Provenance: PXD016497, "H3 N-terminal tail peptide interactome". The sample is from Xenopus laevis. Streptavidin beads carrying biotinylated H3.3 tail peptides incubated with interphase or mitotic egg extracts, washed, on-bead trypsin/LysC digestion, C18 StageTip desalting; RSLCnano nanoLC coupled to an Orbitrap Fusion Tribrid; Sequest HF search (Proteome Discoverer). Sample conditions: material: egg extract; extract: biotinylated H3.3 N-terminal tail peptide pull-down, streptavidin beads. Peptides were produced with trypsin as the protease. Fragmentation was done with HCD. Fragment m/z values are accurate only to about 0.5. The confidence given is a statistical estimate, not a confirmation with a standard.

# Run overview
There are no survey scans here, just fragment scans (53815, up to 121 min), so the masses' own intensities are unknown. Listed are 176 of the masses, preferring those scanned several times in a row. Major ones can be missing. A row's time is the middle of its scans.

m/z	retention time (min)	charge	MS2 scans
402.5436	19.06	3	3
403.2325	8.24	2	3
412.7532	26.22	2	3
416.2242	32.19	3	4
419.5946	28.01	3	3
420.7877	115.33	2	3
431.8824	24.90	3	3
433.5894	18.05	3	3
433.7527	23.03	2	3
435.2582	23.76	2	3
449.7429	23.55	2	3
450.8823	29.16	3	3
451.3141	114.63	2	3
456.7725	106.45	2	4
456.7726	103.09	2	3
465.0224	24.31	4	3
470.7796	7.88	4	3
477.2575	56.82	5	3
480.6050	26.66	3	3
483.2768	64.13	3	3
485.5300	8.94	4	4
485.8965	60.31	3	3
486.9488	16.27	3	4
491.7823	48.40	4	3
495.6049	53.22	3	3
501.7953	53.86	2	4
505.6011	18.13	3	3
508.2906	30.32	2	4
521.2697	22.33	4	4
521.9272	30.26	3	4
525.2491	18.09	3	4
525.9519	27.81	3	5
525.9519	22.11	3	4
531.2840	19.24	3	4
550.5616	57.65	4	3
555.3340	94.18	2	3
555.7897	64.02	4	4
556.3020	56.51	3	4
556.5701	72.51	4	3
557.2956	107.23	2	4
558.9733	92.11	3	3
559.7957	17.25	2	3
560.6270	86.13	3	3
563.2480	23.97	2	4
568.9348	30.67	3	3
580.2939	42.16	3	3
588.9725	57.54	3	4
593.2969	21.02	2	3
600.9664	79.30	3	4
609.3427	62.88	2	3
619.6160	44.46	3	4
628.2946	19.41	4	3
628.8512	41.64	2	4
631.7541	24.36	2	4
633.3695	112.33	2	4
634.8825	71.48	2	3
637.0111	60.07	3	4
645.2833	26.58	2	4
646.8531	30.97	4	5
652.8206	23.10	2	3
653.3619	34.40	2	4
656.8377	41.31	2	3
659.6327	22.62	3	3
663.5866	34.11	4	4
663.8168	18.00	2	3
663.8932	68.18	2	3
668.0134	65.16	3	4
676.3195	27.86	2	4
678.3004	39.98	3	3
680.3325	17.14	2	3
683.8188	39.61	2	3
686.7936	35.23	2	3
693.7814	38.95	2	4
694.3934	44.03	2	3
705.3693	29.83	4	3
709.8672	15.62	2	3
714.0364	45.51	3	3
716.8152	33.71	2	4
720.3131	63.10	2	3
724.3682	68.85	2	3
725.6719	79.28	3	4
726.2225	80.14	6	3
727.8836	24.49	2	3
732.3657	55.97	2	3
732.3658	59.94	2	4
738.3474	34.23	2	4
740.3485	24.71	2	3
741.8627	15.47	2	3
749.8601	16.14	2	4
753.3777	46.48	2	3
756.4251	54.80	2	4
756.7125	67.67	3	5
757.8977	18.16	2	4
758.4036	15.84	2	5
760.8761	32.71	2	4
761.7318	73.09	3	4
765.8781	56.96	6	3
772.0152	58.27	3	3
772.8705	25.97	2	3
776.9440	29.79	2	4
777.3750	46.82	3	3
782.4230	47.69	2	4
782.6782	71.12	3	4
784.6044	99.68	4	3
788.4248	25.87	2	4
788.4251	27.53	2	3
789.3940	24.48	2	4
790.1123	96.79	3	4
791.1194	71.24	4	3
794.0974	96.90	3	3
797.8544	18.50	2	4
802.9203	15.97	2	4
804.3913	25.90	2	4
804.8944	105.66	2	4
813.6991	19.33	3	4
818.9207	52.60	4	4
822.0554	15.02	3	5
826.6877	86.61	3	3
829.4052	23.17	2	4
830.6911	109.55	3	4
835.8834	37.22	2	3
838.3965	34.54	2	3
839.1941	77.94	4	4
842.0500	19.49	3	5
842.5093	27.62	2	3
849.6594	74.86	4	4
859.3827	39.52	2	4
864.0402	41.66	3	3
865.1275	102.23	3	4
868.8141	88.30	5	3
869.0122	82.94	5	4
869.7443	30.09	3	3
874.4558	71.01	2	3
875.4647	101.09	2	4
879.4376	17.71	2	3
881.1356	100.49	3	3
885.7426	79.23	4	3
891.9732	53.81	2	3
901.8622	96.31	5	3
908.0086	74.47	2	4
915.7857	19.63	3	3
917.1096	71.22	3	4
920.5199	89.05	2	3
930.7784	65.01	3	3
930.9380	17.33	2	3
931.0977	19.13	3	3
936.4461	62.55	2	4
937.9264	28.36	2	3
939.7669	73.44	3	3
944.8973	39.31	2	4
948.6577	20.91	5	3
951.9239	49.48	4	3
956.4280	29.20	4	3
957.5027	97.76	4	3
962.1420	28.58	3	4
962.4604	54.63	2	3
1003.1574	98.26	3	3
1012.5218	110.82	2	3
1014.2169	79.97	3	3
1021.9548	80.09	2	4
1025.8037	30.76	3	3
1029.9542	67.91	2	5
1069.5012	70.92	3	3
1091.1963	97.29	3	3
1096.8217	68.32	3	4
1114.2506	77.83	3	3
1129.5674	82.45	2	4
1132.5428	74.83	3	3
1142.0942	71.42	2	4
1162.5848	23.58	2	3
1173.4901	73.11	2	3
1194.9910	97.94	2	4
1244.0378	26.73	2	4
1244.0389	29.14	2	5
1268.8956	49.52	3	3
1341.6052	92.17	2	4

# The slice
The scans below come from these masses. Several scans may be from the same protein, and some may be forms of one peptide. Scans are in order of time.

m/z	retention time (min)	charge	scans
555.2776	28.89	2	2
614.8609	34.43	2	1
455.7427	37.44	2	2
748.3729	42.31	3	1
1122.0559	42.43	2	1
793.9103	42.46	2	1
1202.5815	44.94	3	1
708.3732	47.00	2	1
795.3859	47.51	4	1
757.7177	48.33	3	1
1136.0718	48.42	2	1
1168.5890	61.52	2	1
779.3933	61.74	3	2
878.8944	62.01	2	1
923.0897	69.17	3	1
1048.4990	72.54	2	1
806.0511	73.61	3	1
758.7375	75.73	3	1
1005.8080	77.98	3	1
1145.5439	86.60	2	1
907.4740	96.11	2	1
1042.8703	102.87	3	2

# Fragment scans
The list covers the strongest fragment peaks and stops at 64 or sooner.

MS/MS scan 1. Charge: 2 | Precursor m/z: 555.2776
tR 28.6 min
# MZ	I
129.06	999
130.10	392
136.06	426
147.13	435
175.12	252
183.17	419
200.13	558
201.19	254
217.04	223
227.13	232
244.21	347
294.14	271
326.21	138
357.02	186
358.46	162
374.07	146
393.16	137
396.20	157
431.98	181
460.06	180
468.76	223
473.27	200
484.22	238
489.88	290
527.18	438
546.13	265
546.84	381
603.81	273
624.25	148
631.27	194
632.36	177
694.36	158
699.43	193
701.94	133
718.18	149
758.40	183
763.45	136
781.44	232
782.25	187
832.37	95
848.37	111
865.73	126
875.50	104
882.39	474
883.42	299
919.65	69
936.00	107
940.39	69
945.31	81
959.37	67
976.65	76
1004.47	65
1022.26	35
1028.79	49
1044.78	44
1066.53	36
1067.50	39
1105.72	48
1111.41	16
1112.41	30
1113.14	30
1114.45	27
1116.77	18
Proposed sequence: QVTSADDVFK
Posterior probability: 99%
From: a variant or close relative of Kinesin-like protein KIF2C (kif2c, Q91636)
Peak identities: {"129.06": "y1-H2O", "147.13": "y1", "200.13": "a2", "294.14": "y2", "393.16": "y3", "546.13": "parent-H2O²⁺", "694.36": "y6", "699.43": "b7-H2O", "763.45": "y7-H2O", "781.44": "y7", "882.39": "y8", "883.42": "y8 M+1", "945.31": "b9-H2O"}

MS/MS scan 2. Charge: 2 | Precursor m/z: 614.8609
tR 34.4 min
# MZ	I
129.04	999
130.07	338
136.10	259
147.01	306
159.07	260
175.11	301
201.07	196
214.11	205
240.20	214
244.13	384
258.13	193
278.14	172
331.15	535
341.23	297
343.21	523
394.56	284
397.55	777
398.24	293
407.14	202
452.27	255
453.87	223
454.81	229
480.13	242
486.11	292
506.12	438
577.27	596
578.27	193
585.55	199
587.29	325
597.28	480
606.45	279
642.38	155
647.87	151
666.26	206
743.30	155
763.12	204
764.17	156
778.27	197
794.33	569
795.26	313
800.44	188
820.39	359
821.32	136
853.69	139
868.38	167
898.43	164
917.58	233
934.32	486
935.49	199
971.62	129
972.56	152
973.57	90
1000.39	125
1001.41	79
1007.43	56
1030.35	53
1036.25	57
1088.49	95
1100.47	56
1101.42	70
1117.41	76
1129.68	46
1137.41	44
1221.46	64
Proposed sequence: KEIDIISVPSK
Posterior probability: 95%
From: Kinesin-like protein KIF2C (kif2c, Q91636)
Peak identities: {"129.04": "y1-H2O", "147.01": "y1", "240.20": "b2-H2O", "258.13": "b2", "331.15": "y3", "343.21": "a3", "486.11": "b4", "743.30": "y7", "898.43": "b8", "971.62": "y9", "1100.47": "y10"}

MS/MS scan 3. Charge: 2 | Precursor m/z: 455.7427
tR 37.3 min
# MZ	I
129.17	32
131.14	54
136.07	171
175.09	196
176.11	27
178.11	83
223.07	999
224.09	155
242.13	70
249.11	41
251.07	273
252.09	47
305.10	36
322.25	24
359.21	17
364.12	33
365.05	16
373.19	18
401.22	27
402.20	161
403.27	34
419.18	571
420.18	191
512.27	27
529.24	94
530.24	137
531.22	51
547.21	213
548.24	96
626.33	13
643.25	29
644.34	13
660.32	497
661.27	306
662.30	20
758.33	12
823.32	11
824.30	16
Proposed sequence: SYLQPFR
Posterior probability: 99%
From: LOC733268 protein (LOC733268, Q4V7H4)
Peak identities: {"136.07": "immonium Y", "175.09": "y1", "223.07": "a2", "251.07": "b2", "305.10": "y2-NH3", "322.25": "y2", "364.12": "b3", "401.22": "y3-H2O", "402.20": "y3-NH3", "403.27": "y3-NH3 M+1", "419.18": "y3", "420.18": "y3 M+1", "529.24": "y4-H2O", "530.24": "y4-NH3", "531.22": "y4-NH3 M+1", "547.21": "y4", "548.24": "y4 M+1", "643.25": "y5-NH3", "644.34": "y5-NH3 M+1", "660.32": "y5"}

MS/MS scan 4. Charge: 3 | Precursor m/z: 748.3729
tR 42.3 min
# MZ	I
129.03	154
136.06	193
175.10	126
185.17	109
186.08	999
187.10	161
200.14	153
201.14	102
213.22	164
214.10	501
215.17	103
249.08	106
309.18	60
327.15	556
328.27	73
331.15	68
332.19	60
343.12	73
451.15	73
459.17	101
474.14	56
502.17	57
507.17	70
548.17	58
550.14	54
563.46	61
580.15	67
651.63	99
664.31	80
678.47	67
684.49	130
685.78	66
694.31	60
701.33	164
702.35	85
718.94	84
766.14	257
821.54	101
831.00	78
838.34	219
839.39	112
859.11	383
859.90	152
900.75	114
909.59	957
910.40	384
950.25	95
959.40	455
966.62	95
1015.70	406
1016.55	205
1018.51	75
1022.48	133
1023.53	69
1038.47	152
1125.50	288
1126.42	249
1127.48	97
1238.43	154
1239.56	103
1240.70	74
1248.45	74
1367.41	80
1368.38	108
Proposed sequence: NVLVTGEYELSEAHNQGQVR
Posterior probability: 99%
From: MGC85513 protein (tmed10.L, Q9PT59)
Peak identities: {"136.06": "immonium Y", "175.10": "y1", "186.08": "a2", "214.10": "b2", "309.18": "b3-H2O", "327.15": "b3", "459.17": "y4", "563.46": "y10²⁺", "684.49": "y12²⁺", "694.31": "b13-H2O²⁺", "701.33": "y6", "702.35": "y6 M+1", "766.14": "y13²⁺", "821.54": "y14-H2O²⁺", "838.34": "y7", "839.39": "y7 M+1", "859.11": "y15²⁺", "909.59": "y16²⁺", "959.40": "y17²⁺", "1015.70": "y18²⁺", "1038.47": "y9", "1125.50": "y10", "1126.42": "y10 M+1"}

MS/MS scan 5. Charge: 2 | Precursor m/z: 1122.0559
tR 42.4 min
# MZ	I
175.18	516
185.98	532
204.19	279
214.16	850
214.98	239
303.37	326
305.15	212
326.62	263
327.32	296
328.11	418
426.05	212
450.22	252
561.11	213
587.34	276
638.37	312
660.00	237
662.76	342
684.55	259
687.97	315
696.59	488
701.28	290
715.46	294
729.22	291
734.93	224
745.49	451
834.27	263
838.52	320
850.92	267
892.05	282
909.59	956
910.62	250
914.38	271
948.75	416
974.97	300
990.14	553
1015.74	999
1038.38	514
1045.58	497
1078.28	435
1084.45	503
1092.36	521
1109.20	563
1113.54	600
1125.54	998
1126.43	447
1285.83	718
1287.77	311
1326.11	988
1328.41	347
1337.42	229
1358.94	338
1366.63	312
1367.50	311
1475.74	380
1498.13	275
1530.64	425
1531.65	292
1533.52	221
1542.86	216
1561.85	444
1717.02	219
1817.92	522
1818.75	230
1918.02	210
The same neutral mass as scan 4, in a different charge state and at about the same time. Recurring here: that scan's b3, y1, y6, y7, y9, y10, y12²⁺ and y18²⁺.
Proposed sequence: NVLVTGEYELSEAHNQGQVR
Posterior probability: 99%
From: MGC85513 protein (tmed10.L, Q9PT59)
Peak identities: {"175.18": "y1", "214.16": "b2", "327.32": "b3", "587.34": "y5", "684.55": "y12²⁺", "701.28": "y6", "838.52": "y7", "909.59": "y8 or y16²⁺", "1015.74": "y18²⁺", "1038.38": "y9", "1113.54": "parent-H2O²⁺", "1125.54": "y10", "1126.43": "y10 M+1", "1530.64": "y13", "1531.65": "y13 M+1", "1542.86": "b14", "1717.02": "y15", "1817.92": "y16", "1818.75": "y16 M+1"}

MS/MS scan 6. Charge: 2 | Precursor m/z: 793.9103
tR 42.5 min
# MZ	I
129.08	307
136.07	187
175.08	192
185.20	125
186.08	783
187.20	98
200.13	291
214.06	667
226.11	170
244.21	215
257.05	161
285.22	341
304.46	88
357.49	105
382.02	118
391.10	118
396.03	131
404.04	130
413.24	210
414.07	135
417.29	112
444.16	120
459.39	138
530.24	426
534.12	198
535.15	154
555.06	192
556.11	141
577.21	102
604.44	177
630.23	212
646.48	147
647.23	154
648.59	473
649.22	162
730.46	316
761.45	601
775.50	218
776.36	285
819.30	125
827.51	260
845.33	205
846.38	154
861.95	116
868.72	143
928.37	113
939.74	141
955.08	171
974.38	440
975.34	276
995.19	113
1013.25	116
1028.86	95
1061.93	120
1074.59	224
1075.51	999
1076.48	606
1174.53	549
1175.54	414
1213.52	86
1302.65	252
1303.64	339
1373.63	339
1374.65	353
Proposed sequence: NVAQVTEDTVLQNR
Posterior probability: 99%
From: Talin-2 isoform X1 (LOC108711290, A0A8J1MMB4)
Peak identities: {"175.08": "y1", "186.08": "a2", "214.06": "b2", "257.05": "a3", "285.22": "b3", "413.24": "b4", "417.29": "y3", "530.24": "y4", "730.46": "y6", "845.33": "y7", "974.38": "y8", "975.34": "y8 M+1", "1075.51": "y9", "1076.48": "y9 M+1", "1174.53": "y10", "1175.54": "y10 M+1", "1302.65": "y11", "1373.63": "y12", "1374.65": "y12 M+1"}

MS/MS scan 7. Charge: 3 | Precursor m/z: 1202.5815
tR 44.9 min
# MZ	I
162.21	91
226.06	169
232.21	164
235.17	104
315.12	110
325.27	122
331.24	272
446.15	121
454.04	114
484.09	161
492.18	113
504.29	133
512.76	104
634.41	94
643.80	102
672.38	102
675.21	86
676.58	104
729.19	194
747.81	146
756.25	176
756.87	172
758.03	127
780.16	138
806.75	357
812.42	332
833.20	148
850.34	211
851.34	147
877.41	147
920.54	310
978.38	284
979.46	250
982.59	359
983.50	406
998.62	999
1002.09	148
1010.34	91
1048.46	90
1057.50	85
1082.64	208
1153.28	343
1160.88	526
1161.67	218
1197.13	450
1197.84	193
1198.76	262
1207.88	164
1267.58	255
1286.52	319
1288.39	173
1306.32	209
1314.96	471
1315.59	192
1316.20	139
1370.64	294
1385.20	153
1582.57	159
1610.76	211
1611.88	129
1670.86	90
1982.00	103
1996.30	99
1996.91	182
Proposed sequence: YVGGSDRDQPPNPQVPASQCNQWVGITHKDVGR
Posterior probability: 90%
From: LOC733268 protein (LOC733268, Q4V7H4)
Peak identities: {"232.21": "y2", "235.17": "a2", "331.24": "y3", "446.15": "y4 or b5-H2O", "634.41": "y11²⁺", "643.80": "b12²⁺", "756.25": "b14²⁺", "812.42": "y7", "850.34": "b8", "851.34": "b8 M+1", "978.38": "b9", "982.59": "y9", "998.62": "y18²⁺", "1057.50": "b10-H2O", "1160.88": "y21²⁺", "1267.58": "y11", "1286.52": "b12", "1314.96": "y24²⁺", "1610.76": "b15", "1611.88": "b15 M+1"}

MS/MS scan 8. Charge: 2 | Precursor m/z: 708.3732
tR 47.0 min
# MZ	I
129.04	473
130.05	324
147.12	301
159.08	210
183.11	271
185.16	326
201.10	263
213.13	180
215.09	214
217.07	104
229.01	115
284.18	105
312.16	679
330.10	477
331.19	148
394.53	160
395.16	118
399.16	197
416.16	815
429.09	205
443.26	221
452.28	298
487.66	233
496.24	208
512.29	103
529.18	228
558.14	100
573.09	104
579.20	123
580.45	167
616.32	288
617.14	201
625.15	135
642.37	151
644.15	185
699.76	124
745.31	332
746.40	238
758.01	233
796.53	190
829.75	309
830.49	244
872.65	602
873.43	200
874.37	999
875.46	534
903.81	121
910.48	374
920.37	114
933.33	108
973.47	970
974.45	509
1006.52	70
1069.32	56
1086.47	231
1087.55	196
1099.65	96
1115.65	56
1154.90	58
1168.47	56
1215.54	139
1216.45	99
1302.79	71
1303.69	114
Proposed sequence: ISEIVEESLPSGR
Posterior probability: 99%
From: Kinesin-like protein KIF2C (kif2c, Q91636)
Peak identities: {"183.11": "b2-H2O", "201.10": "b2", "215.09": "y2-NH3", "312.16": "b3-H2O", "330.10": "b3", "399.16": "y4-NH3", "416.16": "y4", "443.26": "b4", "487.66": "y9²⁺", "512.29": "y5-NH3", "529.18": "y5", "616.32": "y6", "745.31": "y7", "874.37": "y8", "875.46": "y8 M+1", "973.47": "y9", "974.45": "y9 M+1", "1086.47": "y10", "1087.55": "y10 M+1", "1215.54": "y11", "1216.45": "y11 M+1", "1302.79": "y12"}

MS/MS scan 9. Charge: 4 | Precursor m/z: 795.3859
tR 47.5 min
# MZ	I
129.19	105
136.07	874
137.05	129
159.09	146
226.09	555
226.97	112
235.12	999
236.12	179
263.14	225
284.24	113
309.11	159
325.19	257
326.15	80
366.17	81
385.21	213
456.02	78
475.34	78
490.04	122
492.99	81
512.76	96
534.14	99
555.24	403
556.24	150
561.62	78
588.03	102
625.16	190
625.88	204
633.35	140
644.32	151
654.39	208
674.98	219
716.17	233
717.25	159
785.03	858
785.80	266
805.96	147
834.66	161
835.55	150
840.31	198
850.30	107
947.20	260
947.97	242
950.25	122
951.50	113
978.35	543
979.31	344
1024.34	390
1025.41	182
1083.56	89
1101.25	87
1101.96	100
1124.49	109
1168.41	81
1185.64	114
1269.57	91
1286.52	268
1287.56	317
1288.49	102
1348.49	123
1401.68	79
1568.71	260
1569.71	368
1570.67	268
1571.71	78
Compared with scan 7, the neutral mass is about 427.21 Da lighter. Recurring here: scan 7's b8, b9 and b12. Shifted by that mass, divided by the ion's charge: that scan's y7 to 385.21 (y3 here), y9 to 555.24 (y5 here), y11 to 840.31 (y7 here), y18²⁺ to 785.03 (y14²⁺ here), y21²⁺ to 947.20 (y17²⁺ here).
Proposed sequence: YVGGSDRDQPPNPQVPASQCNQWVGITHK
Posterior probability: 90%
From: LOC733268 protein (LOC733268, Q4V7H4)
Peak identities: {"136.07": "immonium Y", "159.09": "immonium W", "235.12": "a2", "263.14": "b2", "284.24": "y2", "385.21": "y3", "555.24": "y5", "556.24": "y5 M+1", "654.39": "y6", "785.03": "y14²⁺", "805.96": "b15²⁺", "834.66": "y15²⁺", "840.31": "y7", "850.30": "b8", "947.20": "y17²⁺", "978.35": "b9", "979.31": "b9 M+1", "1101.25": "y20²⁺", "1168.41": "y10-NH3", "1185.64": "y10", "1269.57": "b12-NH3", "1286.52": "b12", "1401.68": "y25²⁺", "1568.71": "y14"}

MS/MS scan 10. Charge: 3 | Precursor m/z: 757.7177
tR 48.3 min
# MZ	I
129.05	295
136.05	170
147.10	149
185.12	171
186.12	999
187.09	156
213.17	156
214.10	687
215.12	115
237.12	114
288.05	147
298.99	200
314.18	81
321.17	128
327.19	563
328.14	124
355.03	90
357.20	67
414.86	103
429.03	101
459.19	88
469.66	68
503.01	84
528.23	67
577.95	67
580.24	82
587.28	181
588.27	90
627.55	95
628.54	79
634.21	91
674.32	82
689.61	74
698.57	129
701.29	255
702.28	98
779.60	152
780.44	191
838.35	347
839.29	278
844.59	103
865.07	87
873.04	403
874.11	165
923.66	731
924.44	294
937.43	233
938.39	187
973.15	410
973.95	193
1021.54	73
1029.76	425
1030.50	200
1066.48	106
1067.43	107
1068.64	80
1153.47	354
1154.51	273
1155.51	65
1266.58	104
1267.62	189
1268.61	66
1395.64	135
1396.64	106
Proposed sequence: NVLVTGEYELSEVHNQGQVR
Posterior probability: 99%
From: a variant or close relative of MGC85513 protein (tmed10.L, Q9PT59)
Peak identities: {"136.05": "immonium Y", "186.12": "a2", "214.10": "b2", "327.19": "b3", "357.20": "b7²⁺", "459.19": "y4", "469.66": "y8²⁺", "587.28": "y5", "588.27": "y5 M+1", "634.21": "y11²⁺", "698.57": "y12²⁺", "701.29": "y6", "702.28": "y6 M+1", "838.35": "y7", "844.59": "y14²⁺", "873.04": "y15²⁺", "923.66": "y16²⁺", "937.43": "y8", "973.15": "y17²⁺", "1029.76": "y18²⁺", "1066.48": "y9", "1153.47": "y10", "1154.51": "y10 M+1", "1266.58": "y11", "1395.64": "y12", "1396.64": "y12 M+1"}

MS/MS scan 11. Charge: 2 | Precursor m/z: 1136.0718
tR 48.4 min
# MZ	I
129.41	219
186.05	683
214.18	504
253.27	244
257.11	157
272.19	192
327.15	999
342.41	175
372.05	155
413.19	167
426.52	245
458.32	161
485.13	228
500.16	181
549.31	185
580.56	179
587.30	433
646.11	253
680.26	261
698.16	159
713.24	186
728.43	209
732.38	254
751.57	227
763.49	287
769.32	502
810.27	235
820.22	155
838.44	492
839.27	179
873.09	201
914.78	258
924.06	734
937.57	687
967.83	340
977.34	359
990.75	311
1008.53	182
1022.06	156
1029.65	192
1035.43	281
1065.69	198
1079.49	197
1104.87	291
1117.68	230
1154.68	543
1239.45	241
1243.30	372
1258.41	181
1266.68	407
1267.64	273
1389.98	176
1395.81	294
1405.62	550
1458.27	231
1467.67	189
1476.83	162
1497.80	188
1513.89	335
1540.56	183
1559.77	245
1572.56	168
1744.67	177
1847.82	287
Same neutral mass as scan 10, at another charge and at about the same time. Recurring here: scan 10's b3, y5, y7, y8, y11, y12, y15²⁺ and y18²⁺.
Proposed sequence: NVLVTGEYELSEVHNQGQVR
Posterior probability: 99%
From: a variant or close relative of MGC85513 protein (tmed10.L, Q9PT59)
Peak identities: {"186.05": "a2", "214.18": "b2", "257.11": "y2-NH3", "327.15": "b3", "587.30": "y5", "838.44": "y7", "839.27": "y7 M+1", "873.09": "y15²⁺", "937.57": "y8", "1029.65": "y18²⁺", "1266.68": "y11", "1267.64": "y11 M+1", "1395.81": "y12"}

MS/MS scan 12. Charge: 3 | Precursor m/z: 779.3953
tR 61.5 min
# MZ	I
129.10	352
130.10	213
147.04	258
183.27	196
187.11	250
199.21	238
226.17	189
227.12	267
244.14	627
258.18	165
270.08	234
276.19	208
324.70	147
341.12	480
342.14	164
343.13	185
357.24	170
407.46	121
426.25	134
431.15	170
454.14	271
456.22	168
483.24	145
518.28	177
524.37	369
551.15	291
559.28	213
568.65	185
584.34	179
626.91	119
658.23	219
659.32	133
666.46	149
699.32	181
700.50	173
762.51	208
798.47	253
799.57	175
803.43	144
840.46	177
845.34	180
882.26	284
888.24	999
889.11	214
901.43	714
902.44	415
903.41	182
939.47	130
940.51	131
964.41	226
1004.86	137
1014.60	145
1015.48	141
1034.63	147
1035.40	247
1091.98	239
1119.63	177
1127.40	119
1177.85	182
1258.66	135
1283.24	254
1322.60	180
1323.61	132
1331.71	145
Proposed sequence: VSTPYKEETTDAICVDIQVPK
Posterior probability: 99%
From: LOC733268 protein (LOC733268, Q4V7H4)
Peak identities: {"129.10": "y1-H2O", "147.04": "y1", "187.11": "b2", "226.17": "y2-H2O", "227.12": "y2-NH3", "244.14": "y2", "270.08": "b3-H2O", "343.13": "y3", "518.28": "b9²⁺", "568.65": "b10²⁺", "584.34": "y5", "658.23": "b6-H2O", "699.32": "y6", "798.47": "y7", "901.43": "y8", "902.44": "y8 M+1", "1014.60": "y9", "1035.40": "b9", "1322.60": "b12", "1323.61": "b12 M+1"}

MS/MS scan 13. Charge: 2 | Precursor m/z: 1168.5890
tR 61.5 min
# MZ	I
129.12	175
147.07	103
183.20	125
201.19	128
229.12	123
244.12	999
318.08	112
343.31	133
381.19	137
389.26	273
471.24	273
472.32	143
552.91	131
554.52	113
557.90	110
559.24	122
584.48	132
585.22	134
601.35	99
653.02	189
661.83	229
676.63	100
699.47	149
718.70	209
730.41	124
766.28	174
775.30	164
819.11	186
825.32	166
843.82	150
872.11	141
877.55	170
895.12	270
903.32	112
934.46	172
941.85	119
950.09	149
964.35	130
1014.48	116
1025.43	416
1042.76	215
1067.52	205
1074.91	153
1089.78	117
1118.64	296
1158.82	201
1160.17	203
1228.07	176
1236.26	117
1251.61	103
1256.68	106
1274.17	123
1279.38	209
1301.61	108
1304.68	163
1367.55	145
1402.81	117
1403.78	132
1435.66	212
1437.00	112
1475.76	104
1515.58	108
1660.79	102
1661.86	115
The same neutral mass as scan 12, in a different charge state and at about the same time. The peaks in common include that scan's y1, y2, y3, y5, y6 and y9.
Proposed sequence: VSTPYKEETTDAICVDIQVPK
Posterior probability: 99%
From: LOC733268 protein (LOC733268, Q4V7H4)
Peak identities: {"129.12": "y1-H2O", "147.07": "y1", "244.12": "y2", "343.31": "y3", "471.24": "y4", "584.48": "y5", "699.47": "y6", "766.28": "y14²⁺", "895.12": "y16²⁺", "934.46": "b8", "1014.48": "y9", "1025.43": "y18²⁺", "1067.52": "y10-H2O", "1118.64": "b10-H2O", "1251.61": "b11", "1301.61": "y12", "1304.68": "b12-H2O", "1402.81": "y13", "1435.66": "b13", "1660.79": "y15", "1661.86": "y15 M+1"}

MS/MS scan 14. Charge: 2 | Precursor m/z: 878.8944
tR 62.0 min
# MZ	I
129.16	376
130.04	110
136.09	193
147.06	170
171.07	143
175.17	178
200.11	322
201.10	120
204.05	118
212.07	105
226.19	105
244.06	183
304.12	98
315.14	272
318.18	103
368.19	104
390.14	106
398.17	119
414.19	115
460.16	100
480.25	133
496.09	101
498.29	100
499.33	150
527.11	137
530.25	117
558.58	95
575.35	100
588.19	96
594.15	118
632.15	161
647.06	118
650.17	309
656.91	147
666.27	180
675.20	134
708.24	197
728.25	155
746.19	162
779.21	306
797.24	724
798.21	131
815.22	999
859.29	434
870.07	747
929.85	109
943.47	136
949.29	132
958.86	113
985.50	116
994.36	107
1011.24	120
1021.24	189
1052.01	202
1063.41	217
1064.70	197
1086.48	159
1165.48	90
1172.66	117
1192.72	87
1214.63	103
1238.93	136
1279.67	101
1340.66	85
Proposed sequence: AQDYDTSVPNWEFGK
Posterior probability: 99%
From: Kinesin-like protein KIF2C (kif2c, Q91636)
Peak identities: {"129.16": "y1-H2O", "136.09": "immonium Y", "147.06": "y1", "200.11": "b2", "204.05": "y2", "315.14": "b3", "460.16": "b4-H2O", "480.25": "y4", "666.27": "y5", "779.21": "y13²⁺", "870.07": "parent-H2O²⁺", "1063.41": "y9", "1279.67": "y11"}

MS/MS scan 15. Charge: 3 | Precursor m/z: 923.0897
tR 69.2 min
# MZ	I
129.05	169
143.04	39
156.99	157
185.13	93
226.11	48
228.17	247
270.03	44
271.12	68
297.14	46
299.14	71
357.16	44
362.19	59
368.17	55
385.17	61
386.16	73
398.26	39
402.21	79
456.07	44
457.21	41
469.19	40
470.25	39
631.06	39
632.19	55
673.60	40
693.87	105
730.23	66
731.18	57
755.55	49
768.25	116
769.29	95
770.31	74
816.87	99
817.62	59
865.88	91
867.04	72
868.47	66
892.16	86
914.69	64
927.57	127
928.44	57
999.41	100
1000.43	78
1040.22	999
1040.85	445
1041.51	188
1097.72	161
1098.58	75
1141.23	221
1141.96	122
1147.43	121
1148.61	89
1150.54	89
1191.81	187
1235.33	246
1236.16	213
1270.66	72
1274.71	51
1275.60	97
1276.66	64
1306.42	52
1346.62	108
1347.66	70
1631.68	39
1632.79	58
Proposed sequence: GVAASTSDPQAASDMLDSARDVMEGSAK
Posterior probability: 90%
From: Talin-2 isoform X1 (LOC108711290, A0A8J1MMB4)
Peak identities: {"129.05": "a2 or y1-H2O", "156.99": "b2", "228.17": "b3", "299.14": "b4", "362.19": "y4", "368.17": "b5-H2O", "386.16": "b5", "469.19": "b6-H2O", "693.87": "y20³⁺", "755.55": "y14²⁺", "768.25": "b9-H2O", "892.16": "y17²⁺", "927.57": "y18²⁺", "1040.22": "y20²⁺", "1097.72": "y21²⁺", "1141.23": "y22²⁺", "1150.54": "y11", "1191.81": "y23²⁺", "1235.33": "y24²⁺", "1270.66": "y25²⁺", "1275.60": "b26²⁺", "1306.42": "y26²⁺", "1346.62": "y27-H2O²⁺"}

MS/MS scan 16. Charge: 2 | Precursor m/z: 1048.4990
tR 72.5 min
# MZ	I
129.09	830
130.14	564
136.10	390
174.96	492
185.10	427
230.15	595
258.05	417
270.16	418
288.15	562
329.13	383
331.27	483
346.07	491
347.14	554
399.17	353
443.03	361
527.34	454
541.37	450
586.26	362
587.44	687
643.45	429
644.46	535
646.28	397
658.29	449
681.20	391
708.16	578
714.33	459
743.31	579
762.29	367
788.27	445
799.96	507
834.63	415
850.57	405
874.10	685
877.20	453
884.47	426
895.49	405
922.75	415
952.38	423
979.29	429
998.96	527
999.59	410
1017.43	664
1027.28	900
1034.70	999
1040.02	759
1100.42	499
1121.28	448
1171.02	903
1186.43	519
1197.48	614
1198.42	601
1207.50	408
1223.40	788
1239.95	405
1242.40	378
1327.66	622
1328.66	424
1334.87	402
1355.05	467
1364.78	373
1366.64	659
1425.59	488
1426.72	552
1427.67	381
Proposed sequence: not identified

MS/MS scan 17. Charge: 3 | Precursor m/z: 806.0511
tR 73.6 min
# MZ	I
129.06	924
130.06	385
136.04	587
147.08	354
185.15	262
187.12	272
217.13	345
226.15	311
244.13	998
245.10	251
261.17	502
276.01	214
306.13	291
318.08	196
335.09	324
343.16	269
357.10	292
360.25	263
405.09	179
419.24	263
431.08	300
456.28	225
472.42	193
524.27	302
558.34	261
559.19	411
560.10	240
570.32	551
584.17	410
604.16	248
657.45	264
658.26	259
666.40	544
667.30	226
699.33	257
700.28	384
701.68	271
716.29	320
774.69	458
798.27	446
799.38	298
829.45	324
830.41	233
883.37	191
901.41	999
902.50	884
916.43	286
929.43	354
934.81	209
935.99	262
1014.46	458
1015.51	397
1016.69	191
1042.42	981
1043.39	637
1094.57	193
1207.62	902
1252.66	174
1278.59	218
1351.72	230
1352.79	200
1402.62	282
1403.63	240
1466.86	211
Compared with scan 12, the neutral mass is about 79.97 Da heavier. The peaks in common include that scan's y1, y2, y3, y5, y6, y7, y8 and y9. Moved by the same mass, divided by the ion's charge: scan 12's b9²⁺ to 558.34.
Proposed sequence: VST[Phospho]PYKEETTDAICVDIQVPK
Posterior probability: 55%
Next best: VSTPYKEET[Phospho]TDAICVDIQVPK (confidence 25%); VSTPYKEETT[Phospho]DAICVDIQVPK (confidence 15%)
From: LOC733268 protein (LOC733268, Q4V7H4)
Peak identities for the leading candidate: {"129.06": "y1-H2O", "136.04": "immonium Y", "147.08": "y1", "187.12": "b2", "226.15": "y2-H2O", "244.13": "y2", "343.16": "y3", "558.34": "b9²⁺", "584.17": "y5", "657.45": "b11-H2O²⁺", "666.40": "b11²⁺", "699.33": "y6", "701.68": "b12²⁺ or y13²⁺", "798.27": "y7", "799.38": "y7 M+1", "883.37": "y8-H2O", "901.41": "y8", "916.43": "b8-H3PO4", "1014.46": "y9", "1402.62": "y13 or b12"}

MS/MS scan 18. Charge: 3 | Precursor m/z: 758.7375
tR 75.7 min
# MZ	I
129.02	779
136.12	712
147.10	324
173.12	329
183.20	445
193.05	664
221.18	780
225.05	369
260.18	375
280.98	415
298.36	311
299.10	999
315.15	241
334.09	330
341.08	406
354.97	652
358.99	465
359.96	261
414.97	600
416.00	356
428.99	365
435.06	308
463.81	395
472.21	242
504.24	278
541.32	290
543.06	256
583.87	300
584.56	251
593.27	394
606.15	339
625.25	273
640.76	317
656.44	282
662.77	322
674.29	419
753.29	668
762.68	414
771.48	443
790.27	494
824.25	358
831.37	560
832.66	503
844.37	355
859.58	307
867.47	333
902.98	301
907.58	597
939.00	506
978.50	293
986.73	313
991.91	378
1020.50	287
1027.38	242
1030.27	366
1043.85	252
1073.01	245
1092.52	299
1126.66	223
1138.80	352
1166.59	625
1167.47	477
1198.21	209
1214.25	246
Proposed sequence: unidentified

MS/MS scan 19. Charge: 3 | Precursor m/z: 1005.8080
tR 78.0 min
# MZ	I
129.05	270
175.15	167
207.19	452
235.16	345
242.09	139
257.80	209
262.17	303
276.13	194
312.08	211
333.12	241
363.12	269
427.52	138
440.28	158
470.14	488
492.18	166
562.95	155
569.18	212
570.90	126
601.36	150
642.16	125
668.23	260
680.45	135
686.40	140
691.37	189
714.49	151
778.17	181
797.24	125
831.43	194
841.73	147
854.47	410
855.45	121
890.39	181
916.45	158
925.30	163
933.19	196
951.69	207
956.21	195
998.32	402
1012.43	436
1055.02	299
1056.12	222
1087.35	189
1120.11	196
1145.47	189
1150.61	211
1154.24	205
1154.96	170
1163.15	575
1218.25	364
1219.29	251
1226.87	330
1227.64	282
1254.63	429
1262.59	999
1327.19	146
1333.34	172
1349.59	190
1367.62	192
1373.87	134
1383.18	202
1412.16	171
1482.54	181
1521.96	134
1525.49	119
Proposed sequence: SFQEAQSELNQAAEDLNQSAGEVVHASR
Posterior probability: 99%
From: Talin-2 isoform X1 (LOC108711290, A0A8J1MMB4)
Peak identities: {"175.15": "y1", "207.19": "a2", "235.16": "b2", "262.17": "y2", "333.12": "y3", "363.12": "b3", "470.14": "y4", "492.18": "b4", "569.18": "y5", "570.90": "y11²⁺", "668.23": "y6", "691.37": "b6", "778.17": "b7", "797.24": "y7", "841.73": "y16²⁺", "854.47": "y8", "855.45": "y8 M+1", "890.39": "b8-NH3", "925.30": "y9", "998.32": "y19²⁺", "1012.43": "y10", "1055.02": "y20²⁺", "1154.24": "y22-H2O²⁺", "1163.15": "y22²⁺", "1218.25": "y23-H2O²⁺", "1226.87": "y23²⁺", "1254.63": "y12", "1262.59": "b11 or y24²⁺", "1327.19": "y25²⁺", "1333.34": "b25-H2O²⁺ or b12", "1349.59": "y13-H2O", "1367.62": "y13", "1412.16": "b27-H2O²⁺", "1482.54": "y14"}

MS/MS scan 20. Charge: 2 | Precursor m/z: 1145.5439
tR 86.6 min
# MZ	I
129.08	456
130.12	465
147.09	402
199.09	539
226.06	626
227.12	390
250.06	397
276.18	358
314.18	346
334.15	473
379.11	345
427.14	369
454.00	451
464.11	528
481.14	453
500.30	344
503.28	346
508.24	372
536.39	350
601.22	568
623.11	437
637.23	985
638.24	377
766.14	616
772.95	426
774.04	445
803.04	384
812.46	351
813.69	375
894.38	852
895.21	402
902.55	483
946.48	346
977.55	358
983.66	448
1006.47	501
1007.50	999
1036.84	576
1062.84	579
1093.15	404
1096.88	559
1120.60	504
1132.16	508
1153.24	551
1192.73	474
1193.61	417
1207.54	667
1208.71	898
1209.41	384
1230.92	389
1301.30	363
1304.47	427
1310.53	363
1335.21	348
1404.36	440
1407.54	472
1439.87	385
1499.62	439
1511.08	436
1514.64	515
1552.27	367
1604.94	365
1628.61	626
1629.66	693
Proposed sequence: IGITNYEEYSLIQETMEEK
Posterior probability: 99%
From: Talin-2 isoform X1 (LOC108711290, A0A8J1MMB4)
Peak identities: {"129.08": "y1-H2O", "147.09": "y1", "276.18": "y2", "481.14": "b5-H2O", "536.39": "y4", "637.23": "y5", "638.24": "y5 M+1", "766.14": "y6", "894.38": "y7", "895.21": "y7 M+1", "1007.50": "y8", "1120.60": "y9", "1207.54": "y10", "1499.62": "y12", "1628.61": "y13", "1629.66": "y13 M+1"}

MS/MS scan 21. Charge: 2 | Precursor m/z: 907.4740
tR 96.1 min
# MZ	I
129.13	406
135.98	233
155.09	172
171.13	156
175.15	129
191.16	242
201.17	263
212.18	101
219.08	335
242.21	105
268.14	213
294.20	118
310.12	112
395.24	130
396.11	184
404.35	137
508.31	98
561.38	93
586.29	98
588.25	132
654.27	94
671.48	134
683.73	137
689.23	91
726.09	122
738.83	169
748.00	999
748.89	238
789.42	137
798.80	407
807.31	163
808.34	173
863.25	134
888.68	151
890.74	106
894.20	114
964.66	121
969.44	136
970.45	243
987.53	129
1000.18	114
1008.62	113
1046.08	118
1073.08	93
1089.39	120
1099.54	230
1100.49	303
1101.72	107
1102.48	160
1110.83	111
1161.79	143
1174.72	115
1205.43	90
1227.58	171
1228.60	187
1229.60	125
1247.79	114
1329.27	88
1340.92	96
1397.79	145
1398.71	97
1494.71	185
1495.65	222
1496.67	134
Proposed sequence: AFTPGLQEYVEAITFK
Posterior probability: 99%
From: Translin-associated protein X (tsnax.S, Q7SZ15)
Peak identities: {"129.13": "y1-H2O", "135.98": "immonium Y", "191.16": "a2", "219.08": "b2", "294.20": "y2", "395.24": "y3", "508.31": "y4", "748.00": "y13²⁺", "789.42": "y7-H2O or y14-H2O²⁺", "798.80": "y14²⁺", "807.31": "y7", "970.45": "y8", "1089.39": "b10-NH3", "1099.54": "y9", "1227.58": "y10", "1397.79": "y12", "1398.71": "y12 M+1", "1494.71": "y13"}

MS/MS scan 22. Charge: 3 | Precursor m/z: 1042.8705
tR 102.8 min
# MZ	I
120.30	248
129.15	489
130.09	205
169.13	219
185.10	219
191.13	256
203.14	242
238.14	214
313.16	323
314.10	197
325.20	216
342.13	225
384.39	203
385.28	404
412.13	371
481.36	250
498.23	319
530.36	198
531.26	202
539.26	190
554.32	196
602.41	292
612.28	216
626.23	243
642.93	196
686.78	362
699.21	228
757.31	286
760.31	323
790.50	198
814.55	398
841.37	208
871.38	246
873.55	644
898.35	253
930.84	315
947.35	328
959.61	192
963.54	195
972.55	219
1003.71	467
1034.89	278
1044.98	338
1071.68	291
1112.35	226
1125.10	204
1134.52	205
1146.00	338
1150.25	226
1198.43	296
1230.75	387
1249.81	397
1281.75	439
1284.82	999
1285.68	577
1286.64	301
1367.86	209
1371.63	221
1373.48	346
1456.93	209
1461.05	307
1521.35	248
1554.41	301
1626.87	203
Proposed sequence: ANQAIQMACQNLVDPASSPSQVLSAATIVAK
Posterior probability: 99%
From: Talin-2 isoform X1 (LOC108711290, A0A8J1MMB4)
Peak identities: {"129.15": "y1-H2O", "169.13": "b2-NH3", "385.28": "b4", "481.36": "b5-NH3", "498.23": "b5", "530.36": "b10²⁺", "531.26": "y5", "602.41": "y6", "626.23": "b6", "642.93": "y13²⁺", "757.31": "b7", "760.31": "y8", "790.50": "b15-H2O²⁺", "871.38": "y18²⁺", "873.55": "y9", "972.55": "y10", "1034.89": "y21²⁺", "1150.25": "y23²⁺", "1284.82": "y13", "1285.68": "y13 M+1", "1371.63": "y27²⁺ or y14", "1626.87": "y17"}

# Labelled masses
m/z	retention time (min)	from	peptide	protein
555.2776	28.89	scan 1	QVTSADDVFK	a variant or close relative of kif2c
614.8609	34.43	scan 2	KEIDIISVPSK	kif2c
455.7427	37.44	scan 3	SYLQPFR	LOC733268 protein (Q4V7H4)
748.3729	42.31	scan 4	NVLVTGEYELSEAHNQGQVR	tmed10.L
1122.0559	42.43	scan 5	NVLVTGEYELSEAHNQGQVR	tmed10.L
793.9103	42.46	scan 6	NVAQVTEDTVLQNR	Talin-2 isoform X1 (A0A8J1MMB4)
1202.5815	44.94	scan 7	YVGGSDRDQPPNPQVPASQCNQWVGITHKDVGR	LOC733268 protein (Q4V7H4)
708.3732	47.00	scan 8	ISEIVEESLPSGR	kif2c
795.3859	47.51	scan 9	YVGGSDRDQPPNPQVPASQCNQWVGITHK	LOC733268 protein (Q4V7H4)
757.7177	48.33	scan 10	NVLVTGEYELSEVHNQGQVR	a variant or close relative of tmed10.L
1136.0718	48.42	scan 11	NVLVTGEYELSEVHNQGQVR	a variant or close relative of tmed10.L
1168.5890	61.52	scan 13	VSTPYKEETTDAICVDIQVPK	LOC733268 protein (Q4V7H4)
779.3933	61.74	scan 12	VSTPYKEETTDAICVDIQVPK	LOC733268 protein (Q4V7H4)
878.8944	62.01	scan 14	AQDYDTSVPNWEFGK	kif2c
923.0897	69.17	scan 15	GVAASTSDPQAASDMLDSARDVMEGSAK	Talin-2 isoform X1 (A0A8J1MMB4)
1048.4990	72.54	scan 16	unassigned	-
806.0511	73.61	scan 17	VST[Phospho]PYKEETTDAICVDIQVPK (site uncertain)	LOC733268 protein (Q4V7H4)
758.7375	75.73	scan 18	unassigned	-
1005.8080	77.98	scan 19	SFQEAQSELNQAAEDLNQSAGEVVHASR	Talin-2 isoform X1 (A0A8J1MMB4)
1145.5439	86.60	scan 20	IGITNYEEYSLIQETMEEK	Talin-2 isoform X1 (A0A8J1MMB4)
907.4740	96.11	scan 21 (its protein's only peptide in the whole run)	AFTPGLQEYVEAITFK	tsnax.S (rests on one peptide)
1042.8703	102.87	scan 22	ANQAIQMACQNLVDPASSPSQVLSAATIVAK	Talin-2 isoform X1 (A0A8J1MMB4)

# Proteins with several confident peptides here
- Scans 1, 2, 8 and 14: 4 peptides of Kinesin-like protein KIF2C (kif2c, Q91636) or of its close relatives.
- Scans 3, 7, 9, 12, 13 and 17: 4 peptides of LOC733268 protein (LOC733268, Q4V7H4). These scans cover residues 131-151 and 198-237 of its 276 residues.
- Scans 4, 5, 10 and 11: 2 peptides of MGC85513 protein (tmed10.L, Q9PT59) or of its close relatives.
- Scans 6, 15, 19, 20 and 22: 5 peptides of Talin-2 isoform X1 (LOC108711290, A0A8J1MMB4). These scans cover residues 121-139, 692-705, 1140-1167, 1237-1264 and 1473-1503 of its 2567 residues.